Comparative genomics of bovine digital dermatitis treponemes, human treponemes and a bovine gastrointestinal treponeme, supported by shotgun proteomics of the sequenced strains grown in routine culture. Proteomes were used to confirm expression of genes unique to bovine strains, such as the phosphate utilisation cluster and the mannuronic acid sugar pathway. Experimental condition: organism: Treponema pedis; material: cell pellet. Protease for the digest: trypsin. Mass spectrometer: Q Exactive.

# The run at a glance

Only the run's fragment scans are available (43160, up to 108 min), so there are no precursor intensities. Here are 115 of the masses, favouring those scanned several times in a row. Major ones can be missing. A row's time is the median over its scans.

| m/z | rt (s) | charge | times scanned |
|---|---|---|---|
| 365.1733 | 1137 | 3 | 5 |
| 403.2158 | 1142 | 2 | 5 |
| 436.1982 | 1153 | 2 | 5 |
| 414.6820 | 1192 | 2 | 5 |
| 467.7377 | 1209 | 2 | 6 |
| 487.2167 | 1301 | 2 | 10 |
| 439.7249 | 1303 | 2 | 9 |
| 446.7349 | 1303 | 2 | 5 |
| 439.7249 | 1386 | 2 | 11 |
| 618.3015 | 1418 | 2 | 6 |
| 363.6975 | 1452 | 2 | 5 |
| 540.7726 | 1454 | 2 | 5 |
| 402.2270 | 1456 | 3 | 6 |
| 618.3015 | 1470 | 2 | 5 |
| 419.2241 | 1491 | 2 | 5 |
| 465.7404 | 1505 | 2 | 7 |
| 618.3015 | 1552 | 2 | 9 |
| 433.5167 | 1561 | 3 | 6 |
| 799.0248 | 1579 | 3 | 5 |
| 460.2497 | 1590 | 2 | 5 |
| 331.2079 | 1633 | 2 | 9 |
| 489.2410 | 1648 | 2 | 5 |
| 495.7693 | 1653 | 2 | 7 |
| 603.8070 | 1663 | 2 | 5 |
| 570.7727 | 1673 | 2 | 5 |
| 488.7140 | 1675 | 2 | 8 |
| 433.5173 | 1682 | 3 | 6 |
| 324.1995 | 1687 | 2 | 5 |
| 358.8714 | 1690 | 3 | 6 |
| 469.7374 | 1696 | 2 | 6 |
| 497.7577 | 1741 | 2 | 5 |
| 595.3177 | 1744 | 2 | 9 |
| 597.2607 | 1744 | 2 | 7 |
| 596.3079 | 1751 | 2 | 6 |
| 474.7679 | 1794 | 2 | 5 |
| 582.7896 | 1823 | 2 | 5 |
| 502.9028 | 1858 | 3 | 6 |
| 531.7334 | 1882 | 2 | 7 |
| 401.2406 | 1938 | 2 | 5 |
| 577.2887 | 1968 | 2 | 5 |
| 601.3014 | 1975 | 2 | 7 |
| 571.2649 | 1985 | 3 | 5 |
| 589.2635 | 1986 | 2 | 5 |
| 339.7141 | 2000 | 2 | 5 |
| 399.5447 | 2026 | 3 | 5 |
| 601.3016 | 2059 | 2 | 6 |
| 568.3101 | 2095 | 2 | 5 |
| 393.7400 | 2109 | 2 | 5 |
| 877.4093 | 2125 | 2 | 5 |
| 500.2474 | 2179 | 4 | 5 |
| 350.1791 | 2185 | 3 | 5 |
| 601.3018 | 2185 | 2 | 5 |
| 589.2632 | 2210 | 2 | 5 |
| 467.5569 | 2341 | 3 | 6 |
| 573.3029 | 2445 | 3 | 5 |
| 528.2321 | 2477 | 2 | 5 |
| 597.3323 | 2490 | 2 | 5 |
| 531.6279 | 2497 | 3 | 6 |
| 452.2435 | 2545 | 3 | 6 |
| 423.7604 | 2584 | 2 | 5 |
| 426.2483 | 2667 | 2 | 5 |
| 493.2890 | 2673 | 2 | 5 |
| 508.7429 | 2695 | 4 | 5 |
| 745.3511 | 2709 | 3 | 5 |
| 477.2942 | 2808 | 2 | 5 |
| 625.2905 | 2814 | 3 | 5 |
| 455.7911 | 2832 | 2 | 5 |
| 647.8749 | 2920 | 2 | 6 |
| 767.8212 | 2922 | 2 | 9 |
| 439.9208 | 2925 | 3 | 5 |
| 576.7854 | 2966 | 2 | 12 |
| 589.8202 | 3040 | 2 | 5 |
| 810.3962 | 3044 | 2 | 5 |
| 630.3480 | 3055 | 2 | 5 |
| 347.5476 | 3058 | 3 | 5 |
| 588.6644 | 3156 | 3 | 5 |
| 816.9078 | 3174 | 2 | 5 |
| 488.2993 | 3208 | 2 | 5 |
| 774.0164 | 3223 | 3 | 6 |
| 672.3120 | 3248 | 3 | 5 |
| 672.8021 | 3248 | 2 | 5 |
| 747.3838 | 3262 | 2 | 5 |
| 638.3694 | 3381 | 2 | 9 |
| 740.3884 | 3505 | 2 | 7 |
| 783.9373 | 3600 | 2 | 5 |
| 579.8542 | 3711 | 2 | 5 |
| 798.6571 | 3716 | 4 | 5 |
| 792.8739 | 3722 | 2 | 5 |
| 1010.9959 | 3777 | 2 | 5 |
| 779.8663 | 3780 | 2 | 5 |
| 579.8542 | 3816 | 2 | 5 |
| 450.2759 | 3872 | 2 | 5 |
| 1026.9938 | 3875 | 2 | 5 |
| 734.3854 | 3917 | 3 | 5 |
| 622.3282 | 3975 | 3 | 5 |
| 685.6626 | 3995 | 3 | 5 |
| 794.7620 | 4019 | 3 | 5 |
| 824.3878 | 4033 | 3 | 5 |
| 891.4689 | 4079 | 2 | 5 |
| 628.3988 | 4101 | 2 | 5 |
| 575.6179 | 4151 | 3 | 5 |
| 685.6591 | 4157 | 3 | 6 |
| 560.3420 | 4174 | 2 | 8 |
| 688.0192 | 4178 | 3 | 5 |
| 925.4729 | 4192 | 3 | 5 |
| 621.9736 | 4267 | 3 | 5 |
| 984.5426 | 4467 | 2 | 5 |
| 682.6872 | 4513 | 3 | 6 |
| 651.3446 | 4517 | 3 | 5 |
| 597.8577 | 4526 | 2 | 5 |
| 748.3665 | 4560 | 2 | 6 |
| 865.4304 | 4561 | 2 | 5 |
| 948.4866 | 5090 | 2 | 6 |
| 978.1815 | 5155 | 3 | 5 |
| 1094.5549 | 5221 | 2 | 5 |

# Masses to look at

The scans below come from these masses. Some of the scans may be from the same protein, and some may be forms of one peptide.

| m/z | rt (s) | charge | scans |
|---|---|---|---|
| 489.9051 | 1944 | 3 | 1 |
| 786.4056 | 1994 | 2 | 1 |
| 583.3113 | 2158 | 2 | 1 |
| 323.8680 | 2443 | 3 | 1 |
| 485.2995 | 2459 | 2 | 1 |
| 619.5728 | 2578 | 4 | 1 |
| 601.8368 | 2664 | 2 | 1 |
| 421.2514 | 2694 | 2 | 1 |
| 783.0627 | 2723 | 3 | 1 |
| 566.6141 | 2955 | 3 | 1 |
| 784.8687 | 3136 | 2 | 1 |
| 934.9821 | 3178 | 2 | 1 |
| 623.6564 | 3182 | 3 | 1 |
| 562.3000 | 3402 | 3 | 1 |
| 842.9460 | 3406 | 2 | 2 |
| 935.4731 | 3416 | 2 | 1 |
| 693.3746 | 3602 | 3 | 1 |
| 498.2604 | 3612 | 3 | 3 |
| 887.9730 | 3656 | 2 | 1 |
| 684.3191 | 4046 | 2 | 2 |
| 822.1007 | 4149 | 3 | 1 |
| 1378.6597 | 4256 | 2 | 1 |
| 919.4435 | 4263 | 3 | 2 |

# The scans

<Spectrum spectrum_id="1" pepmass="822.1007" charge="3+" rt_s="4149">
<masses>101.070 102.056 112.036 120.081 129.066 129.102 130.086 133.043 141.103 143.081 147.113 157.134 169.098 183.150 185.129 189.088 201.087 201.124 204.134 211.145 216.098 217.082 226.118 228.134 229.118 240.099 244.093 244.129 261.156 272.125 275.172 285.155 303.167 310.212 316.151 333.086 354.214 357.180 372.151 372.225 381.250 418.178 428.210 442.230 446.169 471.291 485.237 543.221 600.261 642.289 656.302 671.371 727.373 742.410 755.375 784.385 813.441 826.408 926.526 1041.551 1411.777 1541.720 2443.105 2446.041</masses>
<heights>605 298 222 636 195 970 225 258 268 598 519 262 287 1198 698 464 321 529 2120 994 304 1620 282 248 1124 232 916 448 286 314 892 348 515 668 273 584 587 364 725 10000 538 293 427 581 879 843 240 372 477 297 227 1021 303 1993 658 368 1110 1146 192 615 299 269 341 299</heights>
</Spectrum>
Top hit: IDGC[Carbamidomethyl]PIVAINEQLDLAAAEVPAGK
Confidence: high
Other contenders: none found
Source protein: Trypsin domain-containing protein (TPE_2799, S6A5D3, Treponema pedis)
Interpreted peaks: 101.070 (imm. Q), 102.056 (imm. E), 129.066 (internal AG), 129.102 (y1-H2O), 130.086 (y1-NH3), 133.043 (imm. C(cam)), 141.103 (internal PA-CO), 143.081 (internal AA), 147.113 (y1), 157.134 (internal AI-CO), 169.098 (internal PA), 183.150 (internal PI-CO), 185.129 (internal AI), 201.087 (internal AE), 201.124 (a2), 204.134 (y2), 211.145 (internal PI), 216.098 (internal NE-CO), 226.118 (internal PAG), 228.134 (internal IN), 229.118 (b2), 244.093 (internal NE), 272.125 (internal AAE), 275.172 (y3), 310.212 (internal PIV), 333.086 (internal DGC[Carbamidomethyl]), 354.214 (y4-H2O), 372.151 (internal NEQ), 372.225 (y4), 381.250 (internal PIVA), 418.178 (a4), 428.210 (internal AINE), 446.169 (b4), 471.291 (y5), 485.237 (internal INEQ), 543.221 (b5), 656.302 (b6), 671.371 (y7), 742.410 (y8), 755.375 (b7), 813.441 (y9), 826.408 (b8), 926.526 (y10), 1041.551 (y11)

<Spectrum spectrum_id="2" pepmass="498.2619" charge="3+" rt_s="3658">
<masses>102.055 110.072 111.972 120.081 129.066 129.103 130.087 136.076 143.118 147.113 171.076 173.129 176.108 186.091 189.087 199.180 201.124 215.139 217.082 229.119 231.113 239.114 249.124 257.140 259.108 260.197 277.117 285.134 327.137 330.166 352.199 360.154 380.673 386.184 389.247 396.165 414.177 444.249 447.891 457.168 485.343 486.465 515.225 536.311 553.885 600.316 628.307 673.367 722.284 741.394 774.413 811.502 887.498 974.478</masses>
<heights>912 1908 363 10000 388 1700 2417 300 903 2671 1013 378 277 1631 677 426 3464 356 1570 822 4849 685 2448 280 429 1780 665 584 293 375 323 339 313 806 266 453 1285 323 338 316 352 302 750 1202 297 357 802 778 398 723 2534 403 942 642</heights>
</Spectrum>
Top hit: EFTDILTHFEIK
Confidence: high
Other contenders: none found
Source protein: Trypsin domain-containing protein (TPE_2799, S6A5D3, Treponema pedis)
Interpreted peaks: 102.055 (a1), 110.072 (imm. H), 120.081 (imm. F), 129.103 (y1-H2O), 130.087 (y1-NH3), 147.113 (y1), 189.087 (internal TD-CO), 201.124 (internal DI-CO), 215.139 (internal LT), 217.082 (internal TD), 229.119 (internal DI), 239.114 (internal TH), 249.124 (a2), 257.140 (internal HF-CO), 259.108 (b2-H2O), 260.197 (y2), 277.117 (b2), 285.134 (internal HF), 330.166 (internal TDI), 352.199 (internal LTH), 360.154 (b3-H2O), 386.184 (internal THF), 396.165 (internal HFE-H2O), 414.177 (internal HFE), 444.249 (y7++), 515.225 (internal THFE), 536.311 (y4), 600.316 (y10-NH3++), 673.367 (y5), 774.413 (y6), 887.498 (y7)

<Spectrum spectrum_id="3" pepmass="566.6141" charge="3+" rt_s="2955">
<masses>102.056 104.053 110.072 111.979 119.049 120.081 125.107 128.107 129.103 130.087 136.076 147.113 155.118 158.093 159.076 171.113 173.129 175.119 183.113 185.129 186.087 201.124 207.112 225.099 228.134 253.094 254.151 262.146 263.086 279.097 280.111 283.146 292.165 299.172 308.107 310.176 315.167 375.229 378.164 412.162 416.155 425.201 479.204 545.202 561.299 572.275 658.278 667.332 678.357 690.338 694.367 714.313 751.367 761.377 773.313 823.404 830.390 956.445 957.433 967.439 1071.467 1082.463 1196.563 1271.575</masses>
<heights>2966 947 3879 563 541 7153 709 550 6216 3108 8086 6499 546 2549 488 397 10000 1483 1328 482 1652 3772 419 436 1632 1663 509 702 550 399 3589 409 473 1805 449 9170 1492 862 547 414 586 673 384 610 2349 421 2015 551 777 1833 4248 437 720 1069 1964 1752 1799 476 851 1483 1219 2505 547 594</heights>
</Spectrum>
Top hit: KITGFMEEAEGELSR picked at isotope +1
Confidence: fairly high
Other contenders: none found
Source protein: Trypsin domain-containing protein (TPE_2799, S6A5D3, Treponema pedis)
Interpreted peaks: 102.056 (imm. E), 104.053 (imm. M), 120.081 (imm. F), 158.093 (y1-NH3), 175.119 (y1), 262.146 (y2), 375.229 (y3), 561.299 (y5), 678.357 (b6), 690.338 (y6), 761.377 (y7)

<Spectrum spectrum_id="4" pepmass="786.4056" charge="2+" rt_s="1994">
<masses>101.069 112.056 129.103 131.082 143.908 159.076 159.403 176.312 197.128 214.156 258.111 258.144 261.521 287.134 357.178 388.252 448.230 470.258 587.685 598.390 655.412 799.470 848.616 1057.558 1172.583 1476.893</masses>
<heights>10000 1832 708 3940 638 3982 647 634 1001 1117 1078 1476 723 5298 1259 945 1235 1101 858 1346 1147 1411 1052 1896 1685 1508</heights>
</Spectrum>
Top hit: SAQIDSGNSGGPLLQK
Confidence: high
Other contenders: none found
Source protein: Trypsin domain-containing protein (TPE_2799, S6A5D3, Treponema pedis)
Interpreted peaks: 101.069 (imm. Q), 129.103 (y1-H2O), 131.082 (a2), 159.076 (b2), 258.144 (y2-NH3), 287.134 (b3), 357.178 (internal QID), 388.252 (y3), 598.390 (y5), 655.412 (y6), 799.470 (y8), 1057.558 (y11), 1172.583 (y12)

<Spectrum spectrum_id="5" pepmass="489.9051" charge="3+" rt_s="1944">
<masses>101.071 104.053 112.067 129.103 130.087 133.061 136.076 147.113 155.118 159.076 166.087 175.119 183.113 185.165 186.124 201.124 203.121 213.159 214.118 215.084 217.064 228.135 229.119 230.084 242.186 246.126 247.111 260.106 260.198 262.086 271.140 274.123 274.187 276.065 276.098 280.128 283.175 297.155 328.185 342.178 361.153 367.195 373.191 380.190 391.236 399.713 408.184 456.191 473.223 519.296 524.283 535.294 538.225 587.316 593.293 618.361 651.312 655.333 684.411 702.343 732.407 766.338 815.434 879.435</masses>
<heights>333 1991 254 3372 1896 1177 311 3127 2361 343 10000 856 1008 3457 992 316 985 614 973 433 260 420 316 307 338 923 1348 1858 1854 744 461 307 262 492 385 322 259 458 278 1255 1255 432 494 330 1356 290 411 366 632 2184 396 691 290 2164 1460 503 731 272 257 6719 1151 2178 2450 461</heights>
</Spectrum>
Top hit: DC[Carbamidomethyl]VC[Carbamidomethyl]IVKPEYGK
Confidence: fairly high
Other contenders: none found
Source protein: Trypsin domain-containing protein (TPE_2799, S6A5D3, Treponema pedis)
Interpreted peaks: 129.103 (y1-H2O), 130.087 (y1-NH3), 136.076 (imm. Y), 147.113 (y1), 186.124 (y2-H2O), 276.065 (b2), 297.155 (y5++), 367.195 (y3), 593.293 (y5)
Probable co-eluting peptide: VM[Oxidation]NVGAMIK, 2+, precursor 489.76. Ions: 247.111 (b2), 260.198 (y2), 361.153 (b3), 391.236 (y3), 519.296 (y5), 732.407 (y7)

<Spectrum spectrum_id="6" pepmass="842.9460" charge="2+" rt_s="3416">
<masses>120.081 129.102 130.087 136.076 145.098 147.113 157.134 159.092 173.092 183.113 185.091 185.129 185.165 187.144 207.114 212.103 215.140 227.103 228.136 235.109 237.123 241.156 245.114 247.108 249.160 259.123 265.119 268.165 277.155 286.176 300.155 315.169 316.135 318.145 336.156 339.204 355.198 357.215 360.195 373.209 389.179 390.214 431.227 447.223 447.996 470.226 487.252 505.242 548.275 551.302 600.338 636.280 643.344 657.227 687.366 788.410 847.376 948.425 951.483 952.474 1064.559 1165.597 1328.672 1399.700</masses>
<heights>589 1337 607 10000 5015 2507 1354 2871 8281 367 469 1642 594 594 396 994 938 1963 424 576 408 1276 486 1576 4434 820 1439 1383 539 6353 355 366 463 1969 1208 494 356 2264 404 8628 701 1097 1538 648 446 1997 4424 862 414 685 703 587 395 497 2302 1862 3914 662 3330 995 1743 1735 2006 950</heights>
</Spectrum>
Top hit: TAIAYTLYTSLNPEK
Confidence: high
Other contenders: none found
Source protein: Trypsin domain-containing protein (TPE_2799, S6A5D3, Treponema pedis)
Interpreted peaks: 129.102 (y1-H2O), 130.087 (y1-NH3), 136.076 (imm. Y), 145.098 (a2), 147.113 (y1), 157.134 (internal AI-CO), 173.092 (b2), 185.129 (internal AI), 187.144 (internal TL-CO), 207.114 (internal AY-CO), 212.103 (internal NP), 215.140 (internal TL), 227.103 (internal PE), 228.136 (internal LN), 235.109 (internal AY), 237.123 (internal YT-CO), 247.108 (internal YT-H2O), 249.160 (internal LY-CO), 265.119 (internal YT), 268.165 (b3-H2O), 277.155 (internal LY), 286.176 (b3), 315.169 (internal SLN), 318.145 (internal AYT-H2O), 336.156 (internal AYT), 339.204 (b4-H2O), 355.198 (y3-H2O), 357.215 (b4), 373.209 (y3), 470.226 (y4-NH3), 487.252 (y4), 600.338 (y5), 687.366 (y6), 788.410 (y7), 951.483 (y8), 1064.559 (y9), 1165.597 (y10), 1328.672 (y11), 1399.700 (y12)

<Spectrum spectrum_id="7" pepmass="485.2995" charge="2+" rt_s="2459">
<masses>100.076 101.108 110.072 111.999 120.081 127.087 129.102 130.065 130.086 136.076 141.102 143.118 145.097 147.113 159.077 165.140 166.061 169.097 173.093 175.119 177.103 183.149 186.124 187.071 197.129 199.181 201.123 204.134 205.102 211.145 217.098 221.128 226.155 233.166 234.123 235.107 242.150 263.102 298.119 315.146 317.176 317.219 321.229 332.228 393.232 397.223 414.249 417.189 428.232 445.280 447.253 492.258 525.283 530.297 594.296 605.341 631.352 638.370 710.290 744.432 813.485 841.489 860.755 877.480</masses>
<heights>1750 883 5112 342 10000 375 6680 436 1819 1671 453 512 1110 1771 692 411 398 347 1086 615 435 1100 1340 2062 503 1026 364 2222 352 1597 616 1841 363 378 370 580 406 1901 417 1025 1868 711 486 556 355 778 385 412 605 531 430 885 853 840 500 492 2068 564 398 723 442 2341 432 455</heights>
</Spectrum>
Top hit: KPLWQLGK
Confidence: high
Other contenders: none found
Source protein: Trypsin domain-containing protein (TPE_2799, S6A5D3, Treponema pedis)
Interpreted peaks: 101.108 (a1), 129.102 (y1-H2O), 130.086 (y1-NH3), 147.113 (y1), 186.124 (y2-H2O), 204.134 (y2), 226.155 (b2), 317.219 (y3), 321.229 (b3-H2O), 445.280 (y4), 631.352 (y5), 744.432 (y6), 841.489 (y7)

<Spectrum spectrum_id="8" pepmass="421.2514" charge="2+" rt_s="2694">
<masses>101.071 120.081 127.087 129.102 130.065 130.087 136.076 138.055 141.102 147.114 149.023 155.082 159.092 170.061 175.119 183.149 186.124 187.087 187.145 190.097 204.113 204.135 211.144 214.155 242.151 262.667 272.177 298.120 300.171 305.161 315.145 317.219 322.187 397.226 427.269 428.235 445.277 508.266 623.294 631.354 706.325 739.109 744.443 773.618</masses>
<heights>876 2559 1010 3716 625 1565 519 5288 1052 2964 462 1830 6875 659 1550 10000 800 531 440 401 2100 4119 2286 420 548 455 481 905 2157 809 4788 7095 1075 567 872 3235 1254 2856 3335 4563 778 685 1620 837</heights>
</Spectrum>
Against scan 7, this peptide measures about 128.10 Da lighter. Recurring here: scan 7's y1, y2, y3, y4, y5 and y6.
Top hit: PLWQLGK
Confidence: high
Other contenders: none found
Source protein: Trypsin domain-containing protein (TPE_2799, S6A5D3, Treponema pedis)
Interpreted peaks: 101.071 (imm. Q), 129.102 (y1-H2O), 130.087 (y1-NH3), 147.114 (y1), 159.092 (imm. W), 183.149 (a2), 186.124 (y2-H2O), 204.135 (y2), 211.144 (b2), 214.155 (internal QL-CO), 242.151 (internal QL), 272.177 (internal LW-CO), 300.171 (internal LW), 315.145 (internal WQ), 317.219 (y3), 397.226 (b3), 427.269 (y4-H2O), 445.277 (y4), 631.354 (y5), 744.443 (y6)

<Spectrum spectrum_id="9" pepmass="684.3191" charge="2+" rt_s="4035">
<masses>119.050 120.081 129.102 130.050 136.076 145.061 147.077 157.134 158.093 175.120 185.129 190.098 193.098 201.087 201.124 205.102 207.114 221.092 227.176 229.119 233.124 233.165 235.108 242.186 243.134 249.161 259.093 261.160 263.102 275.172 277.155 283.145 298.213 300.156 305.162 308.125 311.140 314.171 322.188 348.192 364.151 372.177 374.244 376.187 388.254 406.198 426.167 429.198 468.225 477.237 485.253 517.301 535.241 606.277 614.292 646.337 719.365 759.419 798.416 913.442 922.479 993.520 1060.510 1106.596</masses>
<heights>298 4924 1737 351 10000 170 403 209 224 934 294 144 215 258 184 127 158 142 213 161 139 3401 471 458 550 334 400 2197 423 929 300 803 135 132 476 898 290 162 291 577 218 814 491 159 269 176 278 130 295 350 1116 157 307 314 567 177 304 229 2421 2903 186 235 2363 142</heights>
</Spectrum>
Top hit: SGYFDIAEYFR
Confidence: high
Other contenders: none found
Source protein: Trypsin domain-containing protein (TPE_2799, S6A5D3, Treponema pedis)
Interpreted peaks: 120.081 (imm. F), 136.076 (imm. Y), 145.061 (b2), 157.134 (internal IA-CO), 158.093 (y1-NH3), 175.120 (y1), 185.129 (internal IA), 193.098 (internal GY-CO), 201.087 (internal AE), 201.124 (internal DI-CO), 221.092 (internal GY), 229.119 (internal DI), 235.108 (internal FD-CO), 263.102 (internal FD), 283.145 (internal YF-CO), 300.156 (internal DIA), 305.162 (y2-NH3), 308.125 (b3), 311.140 (internal YF), 314.171 (internal IAE), 322.188 (y2), 364.151 (internal AEY), 376.187 (internal FDI), 426.167 (internal YFD), 429.198 (internal DIAE), 468.225 (y3-NH3), 477.237 (internal IAEY), 485.253 (y3), 614.292 (y4), 798.416 (y6), 913.442 (y7), 1060.510 (y8)
Probable co-eluting peptide: FLLAYLEELKQ, 2+, precursor 683.89. Ions: 147.077 (y1), 261.160 (b2), 275.172 (y2), 374.244 (b3), 388.254 (y3), 517.301 (y4), 646.337 (y5)

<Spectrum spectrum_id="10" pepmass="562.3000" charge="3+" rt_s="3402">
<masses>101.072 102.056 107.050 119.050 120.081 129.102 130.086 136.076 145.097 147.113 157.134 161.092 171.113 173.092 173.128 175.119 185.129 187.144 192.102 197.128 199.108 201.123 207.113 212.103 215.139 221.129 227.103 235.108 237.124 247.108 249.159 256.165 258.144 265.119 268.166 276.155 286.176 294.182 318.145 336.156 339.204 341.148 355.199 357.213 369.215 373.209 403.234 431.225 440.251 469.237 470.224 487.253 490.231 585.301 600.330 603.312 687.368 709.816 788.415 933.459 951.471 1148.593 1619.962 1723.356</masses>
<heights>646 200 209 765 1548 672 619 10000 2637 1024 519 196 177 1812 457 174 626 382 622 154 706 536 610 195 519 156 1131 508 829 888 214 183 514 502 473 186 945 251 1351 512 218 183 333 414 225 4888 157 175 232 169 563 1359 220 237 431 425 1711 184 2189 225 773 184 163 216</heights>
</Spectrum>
The same neutral mass as scan 6, at another charge and at about the same time. The peaks in common include that scan's b4, y1, y3, y4, y5, y6, y7 and y8.
Top hit: TAIAYTLYTSLNPEK
Confidence: high
Other contenders: none found
Source protein: Trypsin domain-containing protein (TPE_2799, S6A5D3, Treponema pedis)
Interpreted peaks: 102.056 (imm. E), 129.102 (y1-H2O), 130.086 (y1-NH3), 136.076 (imm. Y), 145.097 (a2), 147.113 (y1), 157.134 (internal AI-CO), 173.092 (b2), 173.128 (internal SL-CO), 185.129 (internal AI), 187.144 (internal TL-CO), 197.128 (internal TL-H2O), 199.108 (internal PE-CO), 201.123 (internal SL), 207.113 (internal AY-CO), 212.103 (internal NP), 215.139 (internal TL), 227.103 (internal PE), 235.108 (internal AY), 237.124 (internal YT-CO), 247.108 (internal YT-H2O), 256.165 (internal AIA), 258.144 (y2-H2O), 265.119 (internal YT), 268.166 (b3-H2O), 276.155 (y2), 286.176 (b3), 318.145 (internal AYT-H2O), 336.156 (internal AYT), 339.204 (b4-H2O), 341.148 (internal NPE), 355.199 (y3-H2O), 357.213 (b4), 373.209 (y3), 469.237 (y4-H2O), 470.224 (y4-NH3), 487.253 (y4), 600.330 (y5), 603.312 (b6-H2O), 687.368 (y6), 788.415 (y7), 933.459 (y8-H2O), 951.471 (y8), 1148.593 (y10-NH3)

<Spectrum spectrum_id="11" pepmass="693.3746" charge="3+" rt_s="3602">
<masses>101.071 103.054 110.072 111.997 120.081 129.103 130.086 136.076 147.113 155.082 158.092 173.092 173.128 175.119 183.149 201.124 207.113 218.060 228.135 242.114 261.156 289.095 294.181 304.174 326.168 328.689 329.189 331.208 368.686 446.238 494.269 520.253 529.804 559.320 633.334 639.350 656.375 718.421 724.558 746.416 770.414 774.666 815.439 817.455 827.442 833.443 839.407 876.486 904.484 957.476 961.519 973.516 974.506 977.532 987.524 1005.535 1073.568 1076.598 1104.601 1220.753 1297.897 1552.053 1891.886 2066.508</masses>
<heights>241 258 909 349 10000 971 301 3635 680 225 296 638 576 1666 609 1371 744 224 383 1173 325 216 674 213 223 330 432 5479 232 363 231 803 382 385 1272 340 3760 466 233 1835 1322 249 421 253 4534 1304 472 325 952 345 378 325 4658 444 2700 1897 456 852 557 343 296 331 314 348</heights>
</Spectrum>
Top hit: FRSEILSATVFGNPIDGVR
Confidence: high
Other contenders: none found
Source protein: Trypsin domain-containing protein (TPE_2799, S6A5D3, Treponema pedis)
Interpreted peaks: 120.081 (imm. F), 155.082 (internal AT-H2O), 158.092 (y1-NH3), 173.092 (internal AT), 173.128 (internal LS-CO), 175.119 (y1), 201.124 (internal LS), 304.174 (b2), 326.168 (internal PID), 328.689 (y6++), 331.208 (y3), 446.238 (y4), 494.269 (b9-H2O++), 520.253 (b4), 559.320 (y5), 633.334 (b5), 639.350 (y6-NH3), 656.375 (y6), 718.421 (a6), 746.416 (b6), 770.414 (y7), 815.439 (b7-H2O), 827.442 (y8), 833.443 (b7), 904.484 (b8), 957.476 (y9-NH3), 974.506 (y9), 987.524 (b9-H2O), 1005.535 (b9), 1073.568 (y10), 1104.601 (b10)

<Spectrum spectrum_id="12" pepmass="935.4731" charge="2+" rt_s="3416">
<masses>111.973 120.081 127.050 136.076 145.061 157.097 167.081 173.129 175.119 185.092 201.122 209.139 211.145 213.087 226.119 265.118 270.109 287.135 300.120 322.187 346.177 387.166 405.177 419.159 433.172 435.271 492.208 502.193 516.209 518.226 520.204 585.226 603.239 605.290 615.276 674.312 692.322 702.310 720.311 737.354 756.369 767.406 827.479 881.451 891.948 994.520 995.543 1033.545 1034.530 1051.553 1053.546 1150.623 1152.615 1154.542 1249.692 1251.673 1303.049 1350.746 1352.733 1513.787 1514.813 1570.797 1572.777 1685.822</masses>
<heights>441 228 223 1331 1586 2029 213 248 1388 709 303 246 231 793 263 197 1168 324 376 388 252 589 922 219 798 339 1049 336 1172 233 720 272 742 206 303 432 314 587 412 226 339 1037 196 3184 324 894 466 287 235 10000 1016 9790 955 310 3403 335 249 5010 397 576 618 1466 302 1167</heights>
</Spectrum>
Top hit: SPN[Deamidated]GYTVVGINSSSAIFR
Confidence: high
Other contenders: none found
Source protein: Trypsin domain-containing protein (TPE_2799, S6A5D3, Treponema pedis)
Interpreted peaks: 120.081 (imm. F), 136.076 (imm. Y), 157.097 (a2), 167.081 (b2-H2O), 173.129 (internal TV-CO), 175.119 (y1), 185.092 (b2), 201.122 (internal TV), 213.087 (internal PN[Deamidated]), 265.118 (internal YT), 270.109 (internal PN[Deamidated]G), 300.120 (b3), 322.187 (y2), 433.172 (internal PN[Deamidated]GY), 435.271 (y3), 492.208 (a5), 502.193 (b5-H2O), 520.204 (b5), 603.239 (b6-H2O), 692.322 (a7), 702.310 (b7-H2O), 720.311 (b7), 767.406 (y7), 881.451 (y8), 891.948 (y17++), 994.520 (y9), 1033.545 (y10-H2O), 1034.530 (y10-NH3), 1051.553 (y10), 1150.623 (y11), 1249.692 (y12), 1350.746 (y13), 1513.787 (y14), 1570.797 (y15), 1685.822 (y16)

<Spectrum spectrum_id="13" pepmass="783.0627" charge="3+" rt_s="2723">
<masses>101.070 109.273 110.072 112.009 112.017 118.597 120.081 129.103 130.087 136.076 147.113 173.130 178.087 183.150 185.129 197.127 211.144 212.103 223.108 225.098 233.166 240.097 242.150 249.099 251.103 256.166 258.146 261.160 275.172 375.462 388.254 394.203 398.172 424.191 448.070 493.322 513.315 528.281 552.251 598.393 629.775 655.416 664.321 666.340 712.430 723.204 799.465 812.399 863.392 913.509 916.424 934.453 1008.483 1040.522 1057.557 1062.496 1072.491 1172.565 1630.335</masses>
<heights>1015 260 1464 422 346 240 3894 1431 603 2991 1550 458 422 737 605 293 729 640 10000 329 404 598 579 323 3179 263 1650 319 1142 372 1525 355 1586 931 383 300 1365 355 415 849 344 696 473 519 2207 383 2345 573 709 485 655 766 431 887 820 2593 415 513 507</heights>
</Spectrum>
Compared with scan 4, this peptide measures about 775.37 Da heavier. The peaks in common include scan 4's y3, y5, y6, y8 and y11. Moved by the same mass: scan 4's b2 to 934.453 (b8 here), b3 to 1062.496 (b9 here).
Top hit: SYFIQHSAQIDSGNSGGPLLQK
Confidence: high
Other contenders: none found
Source protein: Trypsin domain-containing protein (TPE_2799, S6A5D3, Treponema pedis)
Interpreted peaks: 101.070 (imm. Q), 110.072 (imm. H), 120.081 (imm. F), 129.103 (y1-H2O), 130.087 (y1-NH3), 136.076 (imm. Y), 147.113 (y1), 183.150 (internal PL-CO), 211.144 (internal PL), 212.103 (internal GGP), 223.108 (a2), 225.098 (internal HS), 233.166 (internal FI-CO), 242.150 (internal IQ), 251.103 (b2), 258.146 (y2-NH3), 261.160 (internal FI), 275.172 (y2), 388.254 (y3), 398.172 (b3), 424.191 (internal QHSA), 598.393 (y5), 655.416 (y6), 712.430 (y7), 799.465 (y8), 863.392 (b7), 913.509 (y9), 916.424 (b8-H2O), 934.453 (b8), 1040.522 (y11-NH3), 1057.557 (y11), 1062.496 (b9)

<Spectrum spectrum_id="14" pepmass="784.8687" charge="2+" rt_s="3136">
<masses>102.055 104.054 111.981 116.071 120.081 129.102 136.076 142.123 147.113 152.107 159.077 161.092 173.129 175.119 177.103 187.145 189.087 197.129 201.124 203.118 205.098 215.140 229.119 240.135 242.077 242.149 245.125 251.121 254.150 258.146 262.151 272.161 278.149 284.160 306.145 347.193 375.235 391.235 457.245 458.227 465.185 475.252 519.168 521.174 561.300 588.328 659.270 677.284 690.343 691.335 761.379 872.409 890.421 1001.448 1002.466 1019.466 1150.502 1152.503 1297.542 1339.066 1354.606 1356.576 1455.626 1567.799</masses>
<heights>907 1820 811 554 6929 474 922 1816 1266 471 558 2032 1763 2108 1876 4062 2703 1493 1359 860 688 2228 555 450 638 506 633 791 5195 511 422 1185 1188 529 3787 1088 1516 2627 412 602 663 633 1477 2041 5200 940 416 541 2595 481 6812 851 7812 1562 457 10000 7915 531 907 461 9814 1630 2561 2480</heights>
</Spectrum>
Top hit: ITGFMEEAEGELSR
Confidence: high
Other contenders: none found
Source protein: Trypsin domain-containing protein (TPE_2799, S6A5D3, Treponema pedis)
Interpreted peaks: 102.055 (imm. E), 104.054 (imm. M), 120.081 (imm. F), 159.077 (internal TG), 173.129 (internal LS-CO), 175.119 (y1), 177.103 (internal GF-CO), 187.145 (a2), 197.129 (b2-H2O), 201.124 (internal LS), 205.098 (internal GF), 215.140 (b2), 245.125 (y2-NH3), 254.150 (b3-H2O), 262.151 (y2), 272.161 (b3), 306.145 (internal TGF), 375.235 (y3), 561.300 (y5), 690.343 (y6), 761.379 (y7), 872.409 (y8-H2O), 890.421 (y8), 1001.448 (y9-H2O), 1019.466 (y9), 1150.502 (y10), 1354.606 (y12)

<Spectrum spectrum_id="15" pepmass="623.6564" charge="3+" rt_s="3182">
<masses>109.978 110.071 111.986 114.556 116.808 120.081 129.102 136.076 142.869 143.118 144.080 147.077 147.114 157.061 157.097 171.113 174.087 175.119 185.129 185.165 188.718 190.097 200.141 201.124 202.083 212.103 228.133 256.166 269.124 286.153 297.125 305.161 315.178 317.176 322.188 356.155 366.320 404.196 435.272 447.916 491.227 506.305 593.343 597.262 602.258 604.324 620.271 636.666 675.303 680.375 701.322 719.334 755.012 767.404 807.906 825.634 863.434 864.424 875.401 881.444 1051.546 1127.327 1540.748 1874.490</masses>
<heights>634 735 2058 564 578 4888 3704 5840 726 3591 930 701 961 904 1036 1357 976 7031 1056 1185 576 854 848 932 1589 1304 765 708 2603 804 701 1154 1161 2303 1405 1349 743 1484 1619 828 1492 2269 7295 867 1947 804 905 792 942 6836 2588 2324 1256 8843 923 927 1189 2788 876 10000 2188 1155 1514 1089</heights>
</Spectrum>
Compared with scan 12, the neutral mass is about 0.98 Da lighter. The peaks in common include scan 12's y1, y2, y3, y7, y8 and y10. Shifted by that mass: scan 12's b7 to 719.334.
Top hit: SPNGYTVVGINSSSAIFR
Confidence: high
Other contenders: none found
Source protein: Trypsin domain-containing protein (TPE_2799, S6A5D3, Treponema pedis)
Interpreted peaks: 120.081 (imm. F), 136.076 (imm. Y), 143.118 (internal GI-CO), 157.097 (a2), 171.113 (internal GI), 174.087 (internal NS-CO), 175.119 (y1), 185.129 (internal AI), 200.141 (internal IN-CO), 201.124 (internal TV), 202.083 (internal NS), 212.103 (internal PN), 228.133 (internal IN), 256.166 (internal VVG), 269.124 (internal PNG), 305.161 (y2-NH3), 322.188 (y2), 356.155 (b4), 435.272 (y3), 506.305 (y4), 593.343 (y5), 602.258 (b6-H2O), 620.271 (b6), 680.375 (y6), 701.322 (b7-H2O), 719.334 (b7), 767.404 (y7), 863.434 (y8-H2O), 864.424 (y8-NH3), 881.444 (y8), 1051.546 (y10)

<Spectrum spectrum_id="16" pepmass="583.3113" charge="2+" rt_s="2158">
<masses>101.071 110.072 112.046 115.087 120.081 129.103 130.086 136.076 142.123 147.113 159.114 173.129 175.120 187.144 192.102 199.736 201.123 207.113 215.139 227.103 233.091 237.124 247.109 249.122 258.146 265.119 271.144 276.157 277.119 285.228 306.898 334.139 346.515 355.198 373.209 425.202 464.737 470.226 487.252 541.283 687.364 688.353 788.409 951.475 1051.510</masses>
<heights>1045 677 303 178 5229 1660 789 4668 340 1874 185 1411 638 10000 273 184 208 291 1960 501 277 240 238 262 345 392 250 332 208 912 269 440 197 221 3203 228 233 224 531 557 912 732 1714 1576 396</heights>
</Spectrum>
Compared with scan 6, the neutral mass is about 519.27 Da lighter. The peaks in common include scan 6's y1, y3, y4, y6, y7 and y8.
Top hit: TLYTSLNPEK
Confidence: high
Other contenders: none found
Source protein: Trypsin domain-containing protein (TPE_2799, S6A5D3, Treponema pedis)
Interpreted peaks: 129.103 (y1-H2O), 130.086 (y1-NH3), 136.076 (imm. Y), 147.113 (y1), 173.129 (internal SL-CO), 187.144 (a2), 201.123 (internal SL), 215.139 (b2), 227.103 (internal PE), 237.124 (internal YT-CO), 247.109 (internal YT-H2O), 258.146 (y2-H2O), 265.119 (internal YT), 276.157 (y2), 355.198 (y3-H2O), 373.209 (y3), 470.226 (y4-NH3), 487.252 (y4), 687.364 (y6), 788.409 (y7), 951.475 (y8)

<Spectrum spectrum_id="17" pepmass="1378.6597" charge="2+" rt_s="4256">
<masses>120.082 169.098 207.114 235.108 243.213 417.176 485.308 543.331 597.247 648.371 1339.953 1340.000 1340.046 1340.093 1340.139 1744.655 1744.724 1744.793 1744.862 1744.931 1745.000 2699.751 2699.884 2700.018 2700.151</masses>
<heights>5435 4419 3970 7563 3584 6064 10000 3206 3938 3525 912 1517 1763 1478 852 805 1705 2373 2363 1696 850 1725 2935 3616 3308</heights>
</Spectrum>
Top hit: SFLTFAESEPPEGTDVWSAGYPALGK
Confidence: low
Other contenders: none found
Source protein: Trypsin domain-containing protein (TPE_2799, S6A5D3, Treponema pedis), if the peptide is right
Interpreted peaks: 120.082 (imm. F), 169.098 (internal PA), 207.114 (a2), 235.108 (b2), 485.308 (y5), 597.247 (internal PPEGTD), 648.371 (y6), 1744.862 (y17)

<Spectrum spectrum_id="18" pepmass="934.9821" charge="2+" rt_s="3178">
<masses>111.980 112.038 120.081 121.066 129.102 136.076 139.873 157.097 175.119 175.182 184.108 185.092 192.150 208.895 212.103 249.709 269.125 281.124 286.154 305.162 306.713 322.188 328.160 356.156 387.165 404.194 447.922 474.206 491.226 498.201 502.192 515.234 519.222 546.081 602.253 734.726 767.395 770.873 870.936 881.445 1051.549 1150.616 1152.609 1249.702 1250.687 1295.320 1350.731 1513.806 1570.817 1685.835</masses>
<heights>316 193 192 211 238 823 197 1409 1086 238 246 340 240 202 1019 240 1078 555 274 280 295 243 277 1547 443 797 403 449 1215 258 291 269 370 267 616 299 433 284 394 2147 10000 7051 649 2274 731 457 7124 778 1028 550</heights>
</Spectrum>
The same neutral mass as scan 15, in a different charge state and at about the same time. Recurring here: scan 15's b4, y1, y2, y7, y8 and y10.
Top hit: SPNGYTVVGINSSSAIFR
Confidence: high
Other contenders: none found
Source protein: Trypsin domain-containing protein (TPE_2799, S6A5D3, Treponema pedis)
Interpreted peaks: 120.081 (imm. F), 136.076 (imm. Y), 157.097 (a2), 175.119 (y1), 184.108 (internal PN-CO), 185.092 (b2), 212.103 (internal PN), 269.125 (internal PNG), 281.124 (b3-H2O), 305.162 (y2-NH3), 322.188 (y2), 328.160 (a4), 356.156 (b4), 491.226 (a5), 502.192 (b5-NH3), 519.222 (b5), 602.253 (b6-H2O), 767.395 (y7), 881.445 (y8), 1051.549 (y10), 1150.616 (y11), 1249.702 (y12), 1350.731 (y13), 1513.806 (y14), 1570.817 (y15)

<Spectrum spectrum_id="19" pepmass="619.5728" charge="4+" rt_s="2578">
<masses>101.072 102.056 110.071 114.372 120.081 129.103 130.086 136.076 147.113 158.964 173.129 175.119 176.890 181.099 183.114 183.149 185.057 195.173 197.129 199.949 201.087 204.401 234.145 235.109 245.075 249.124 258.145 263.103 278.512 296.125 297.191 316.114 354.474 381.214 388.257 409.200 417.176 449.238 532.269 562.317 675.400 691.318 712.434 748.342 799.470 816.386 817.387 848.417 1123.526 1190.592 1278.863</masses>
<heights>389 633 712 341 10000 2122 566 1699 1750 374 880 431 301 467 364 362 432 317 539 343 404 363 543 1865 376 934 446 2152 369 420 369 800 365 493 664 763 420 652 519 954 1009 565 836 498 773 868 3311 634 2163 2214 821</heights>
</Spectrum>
Compared with scan 13, this peptide measures about 128.10 Da heavier. The peaks in common include that scan's y1, y3, y7 and y8. Shifted by that mass: that scan's b9 to 1190.592 (b10 here).
Top hit: KSYFIQHSAQIDSGNSGGPLLQK
Confidence: low
Other contenders: none found
Source protein: Trypsin domain-containing protein (TPE_2799, S6A5D3, Treponema pedis), if the peptide is right
Interpreted peaks: 101.072 (imm. Q), 110.071 (imm. H), 120.081 (imm. F), 129.103 (y1-H2O), 130.086 (y1-NH3), 136.076 (imm. Y), 147.113 (y1), 181.099 (b3-H2O++), 258.145 (y2-NH3), 388.257 (y3), 712.434 (y7), 799.470 (y8), 1190.592 (b10)

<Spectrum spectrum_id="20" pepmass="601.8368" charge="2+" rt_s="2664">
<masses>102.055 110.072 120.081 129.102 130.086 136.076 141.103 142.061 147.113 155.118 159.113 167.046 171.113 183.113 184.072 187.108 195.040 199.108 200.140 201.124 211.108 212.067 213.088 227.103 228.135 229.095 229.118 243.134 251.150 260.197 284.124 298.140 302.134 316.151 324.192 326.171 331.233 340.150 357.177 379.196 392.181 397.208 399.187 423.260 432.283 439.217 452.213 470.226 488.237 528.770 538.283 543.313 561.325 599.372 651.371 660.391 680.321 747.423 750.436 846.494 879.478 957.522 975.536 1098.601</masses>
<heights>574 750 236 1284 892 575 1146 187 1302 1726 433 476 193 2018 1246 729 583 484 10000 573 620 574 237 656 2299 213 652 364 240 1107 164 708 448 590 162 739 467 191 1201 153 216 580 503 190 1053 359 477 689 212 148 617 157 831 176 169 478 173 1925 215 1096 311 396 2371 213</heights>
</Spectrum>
Top hit: NIEVSVETALK
Confidence: high
Other contenders: none found
Source protein: Trypsin domain-containing protein (TPE_2799, S6A5D3, Treponema pedis)
Interpreted peaks: 102.055 (imm. E), 129.102 (y1-H2O), 130.086 (y1-NH3), 147.113 (y1), 159.113 (internal VS-CO), 187.108 (internal VS), 200.140 (a2), 201.124 (internal EV-CO), 211.108 (b2-NH3), 228.135 (b2), 229.118 (internal EV), 243.134 (internal IE), 260.197 (y2), 284.124 (internal ETA-H2O), 298.140 (internal EVS-H2O), 302.134 (internal ETA), 316.151 (internal EVS), 331.233 (y3), 340.150 (b3-NH3), 357.177 (b3), 432.283 (y4), 439.217 (b4-NH3), 543.313 (y5-H2O), 561.325 (y5), 660.391 (y6), 747.423 (y7), 846.494 (y8), 957.522 (y9-H2O), 975.536 (y9)
Probable co-eluting peptide: NNPEVIDYLK, 2+, precursor 602.82. Ions: 229.095 (b2), 423.260 (y3), 651.371 (y5), 750.436 (y6), 879.478 (y7)

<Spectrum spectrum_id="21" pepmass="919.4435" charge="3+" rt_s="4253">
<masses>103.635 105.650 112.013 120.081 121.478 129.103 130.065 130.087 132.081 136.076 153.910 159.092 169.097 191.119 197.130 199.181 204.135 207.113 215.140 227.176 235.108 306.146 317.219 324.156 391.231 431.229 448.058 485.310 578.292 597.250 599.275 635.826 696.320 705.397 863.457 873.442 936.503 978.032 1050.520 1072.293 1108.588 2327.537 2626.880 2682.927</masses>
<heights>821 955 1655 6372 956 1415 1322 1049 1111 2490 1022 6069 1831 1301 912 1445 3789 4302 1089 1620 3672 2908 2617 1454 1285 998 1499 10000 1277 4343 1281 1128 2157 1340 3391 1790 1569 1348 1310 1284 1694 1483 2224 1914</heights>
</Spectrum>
Top hit: SFLTFAESEPPEGTDVWSAGYPALGK
Confidence: low
Other contenders: none found
Source protein: Trypsin domain-containing protein (TPE_2799, S6A5D3, Treponema pedis), if the peptide is right
Interpreted peaks: 120.081 (imm. F), 129.103 (y1-H2O), 130.087 (y1-NH3), 136.076 (imm. Y), 159.092 (imm. W), 169.097 (internal PA), 197.130 (internal LT-H2O), 204.135 (y2), 207.113 (a2), 215.140 (internal LT), 235.108 (b2), 306.146 (internal EPP-H2O), 317.219 (y3), 324.156 (internal EPP), 431.229 (b4-H2O), 485.310 (y5), 578.292 (b5-H2O), 597.250 (internal PPEGTD), 705.397 (y7), 863.457 (y9)

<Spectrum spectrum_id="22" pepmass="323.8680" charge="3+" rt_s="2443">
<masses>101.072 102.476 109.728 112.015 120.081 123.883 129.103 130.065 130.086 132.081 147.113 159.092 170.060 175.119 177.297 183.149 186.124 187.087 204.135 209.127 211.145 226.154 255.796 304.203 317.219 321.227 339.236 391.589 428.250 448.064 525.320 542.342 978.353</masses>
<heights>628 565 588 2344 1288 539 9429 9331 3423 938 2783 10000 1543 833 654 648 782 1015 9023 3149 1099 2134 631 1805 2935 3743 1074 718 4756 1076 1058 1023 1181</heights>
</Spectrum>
Same neutral mass as scan 7, at another charge and at about the same time. Recurring here: scan 7's b2, y1, y2 and y3.
Top hit: KPLWQLGK
Confidence: high
Other contenders: none found
Source protein: Trypsin domain-containing protein (TPE_2799, S6A5D3, Treponema pedis)
Interpreted peaks: 101.072 (imm. Q), 129.103 (y1-H2O), 130.086 (y1-NH3), 147.113 (y1), 159.092 (imm. W), 183.149 (internal PL-CO), 186.124 (y2-H2O), 204.135 (y2), 209.127 (b2-NH3), 211.145 (internal PL), 226.154 (b2), 317.219 (y3), 321.227 (b3-H2O), 339.236 (b3), 428.250 (y4-NH3), 525.320 (b4)

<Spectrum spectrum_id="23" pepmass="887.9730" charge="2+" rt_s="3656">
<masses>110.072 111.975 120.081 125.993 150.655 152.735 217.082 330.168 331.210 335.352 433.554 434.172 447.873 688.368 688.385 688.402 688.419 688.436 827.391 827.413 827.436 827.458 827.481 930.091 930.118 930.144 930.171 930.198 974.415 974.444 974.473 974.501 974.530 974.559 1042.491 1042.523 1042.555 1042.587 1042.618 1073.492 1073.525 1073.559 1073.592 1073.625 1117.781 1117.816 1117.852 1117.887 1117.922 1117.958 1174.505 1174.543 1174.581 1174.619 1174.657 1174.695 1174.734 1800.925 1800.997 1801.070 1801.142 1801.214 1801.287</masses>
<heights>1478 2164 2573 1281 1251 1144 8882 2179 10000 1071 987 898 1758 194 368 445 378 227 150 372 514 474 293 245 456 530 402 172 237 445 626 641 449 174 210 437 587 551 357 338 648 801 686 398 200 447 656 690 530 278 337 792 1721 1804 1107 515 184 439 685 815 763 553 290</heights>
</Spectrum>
Relative to scan 11, this peptide measures about 303.17 Da lighter. Recurring here: that scan's y3, y8, y9 and y10. Moved by the same mass: scan 11's b4 to 217.082 (b2 here), b5 to 330.168 (b3 here).
Top hit: SEILSATVFGNPIDGVR
Confidence: fairly high
Other contenders: none found
Source protein: Trypsin domain-containing protein (TPE_2799, S6A5D3, Treponema pedis)
Interpreted peaks: 120.081 (imm. F), 217.082 (b2), 330.168 (b3), 331.210 (y3), 827.436 (y8), 974.501 (y9), 1073.559 (y10), 1174.619 (y11)

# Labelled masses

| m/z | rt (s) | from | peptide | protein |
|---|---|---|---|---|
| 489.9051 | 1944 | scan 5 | DC[Carbamidomethyl]VC[Carbamidomethyl]IVKPEYGK | Trypsin domain-containing protein (S6A5D3) |
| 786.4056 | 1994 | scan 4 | SAQIDSGNSGGPLLQK | Trypsin domain-containing protein (S6A5D3) |
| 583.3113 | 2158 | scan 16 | TLYTSLNPEK | Trypsin domain-containing protein (S6A5D3) |
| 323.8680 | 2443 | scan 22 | KPLWQLGK | Trypsin domain-containing protein (S6A5D3) |
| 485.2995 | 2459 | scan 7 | KPLWQLGK | Trypsin domain-containing protein (S6A5D3) |
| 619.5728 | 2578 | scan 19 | KSYFIQHSAQIDSGNSGGPLLQK (uncertain) | Trypsin domain-containing protein (S6A5D3), if the peptide is right |
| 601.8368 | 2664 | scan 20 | NIEVSVETALK | Trypsin domain-containing protein (S6A5D3) |
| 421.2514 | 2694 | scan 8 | PLWQLGK | Trypsin domain-containing protein (S6A5D3) |
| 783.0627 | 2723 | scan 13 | SYFIQHSAQIDSGNSGGPLLQK | Trypsin domain-containing protein (S6A5D3) |
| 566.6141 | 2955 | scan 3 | KITGFMEEAEGELSR picked at isotope +1 | Trypsin domain-containing protein (S6A5D3) |
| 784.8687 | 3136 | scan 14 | ITGFMEEAEGELSR | Trypsin domain-containing protein (S6A5D3) |
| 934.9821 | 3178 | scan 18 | SPNGYTVVGINSSSAIFR | Trypsin domain-containing protein (S6A5D3) |
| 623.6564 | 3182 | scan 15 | SPNGYTVVGINSSSAIFR | Trypsin domain-containing protein (S6A5D3) |
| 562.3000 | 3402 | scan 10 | TAIAYTLYTSLNPEK | Trypsin domain-containing protein (S6A5D3) |
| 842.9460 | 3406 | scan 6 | TAIAYTLYTSLNPEK | Trypsin domain-containing protein (S6A5D3) |
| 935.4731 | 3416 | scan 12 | SPN[Deamidated]GYTVVGINSSSAIFR | Trypsin domain-containing protein (S6A5D3) |
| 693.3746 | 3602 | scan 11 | FRSEILSATVFGNPIDGVR | Trypsin domain-containing protein (S6A5D3) |
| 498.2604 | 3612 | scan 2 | EFTDILTHFEIK | Trypsin domain-containing protein (S6A5D3) |
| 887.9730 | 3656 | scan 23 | SEILSATVFGNPIDGVR | Trypsin domain-containing protein (S6A5D3) |
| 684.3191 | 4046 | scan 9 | SGYFDIAEYFR | Trypsin domain-containing protein (S6A5D3) |
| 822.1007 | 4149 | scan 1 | IDGC[Carbamidomethyl]PIVAINEQLDLAAAEVPAGK | Trypsin domain-containing protein (S6A5D3) |
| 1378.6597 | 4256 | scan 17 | SFLTFAESEPPEGTDVWSAGYPALGK (uncertain) | Trypsin domain-containing protein (S6A5D3), if the peptide is right |
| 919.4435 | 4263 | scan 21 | SFLTFAESEPPEGTDVWSAGYPALGK (uncertain) | Trypsin domain-containing protein (S6A5D3), if the peptide is right |

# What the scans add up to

- Scans 1, 2, 3, 4, 5, 6, 7, 8, 9, 10, 11, 12, 13, 14, 15, 16, 18, 20, 22 and 23: 16 peptides of Trypsin domain-containing protein (TPE_2799, S6A5D3, Treponema pedis). These scans cover residues 24-61, 109-132, 161-168, 187-208, 212-229, 255-277 and 321-354 of its 589 residues. Scans 17, 19 and 21 may belong here too.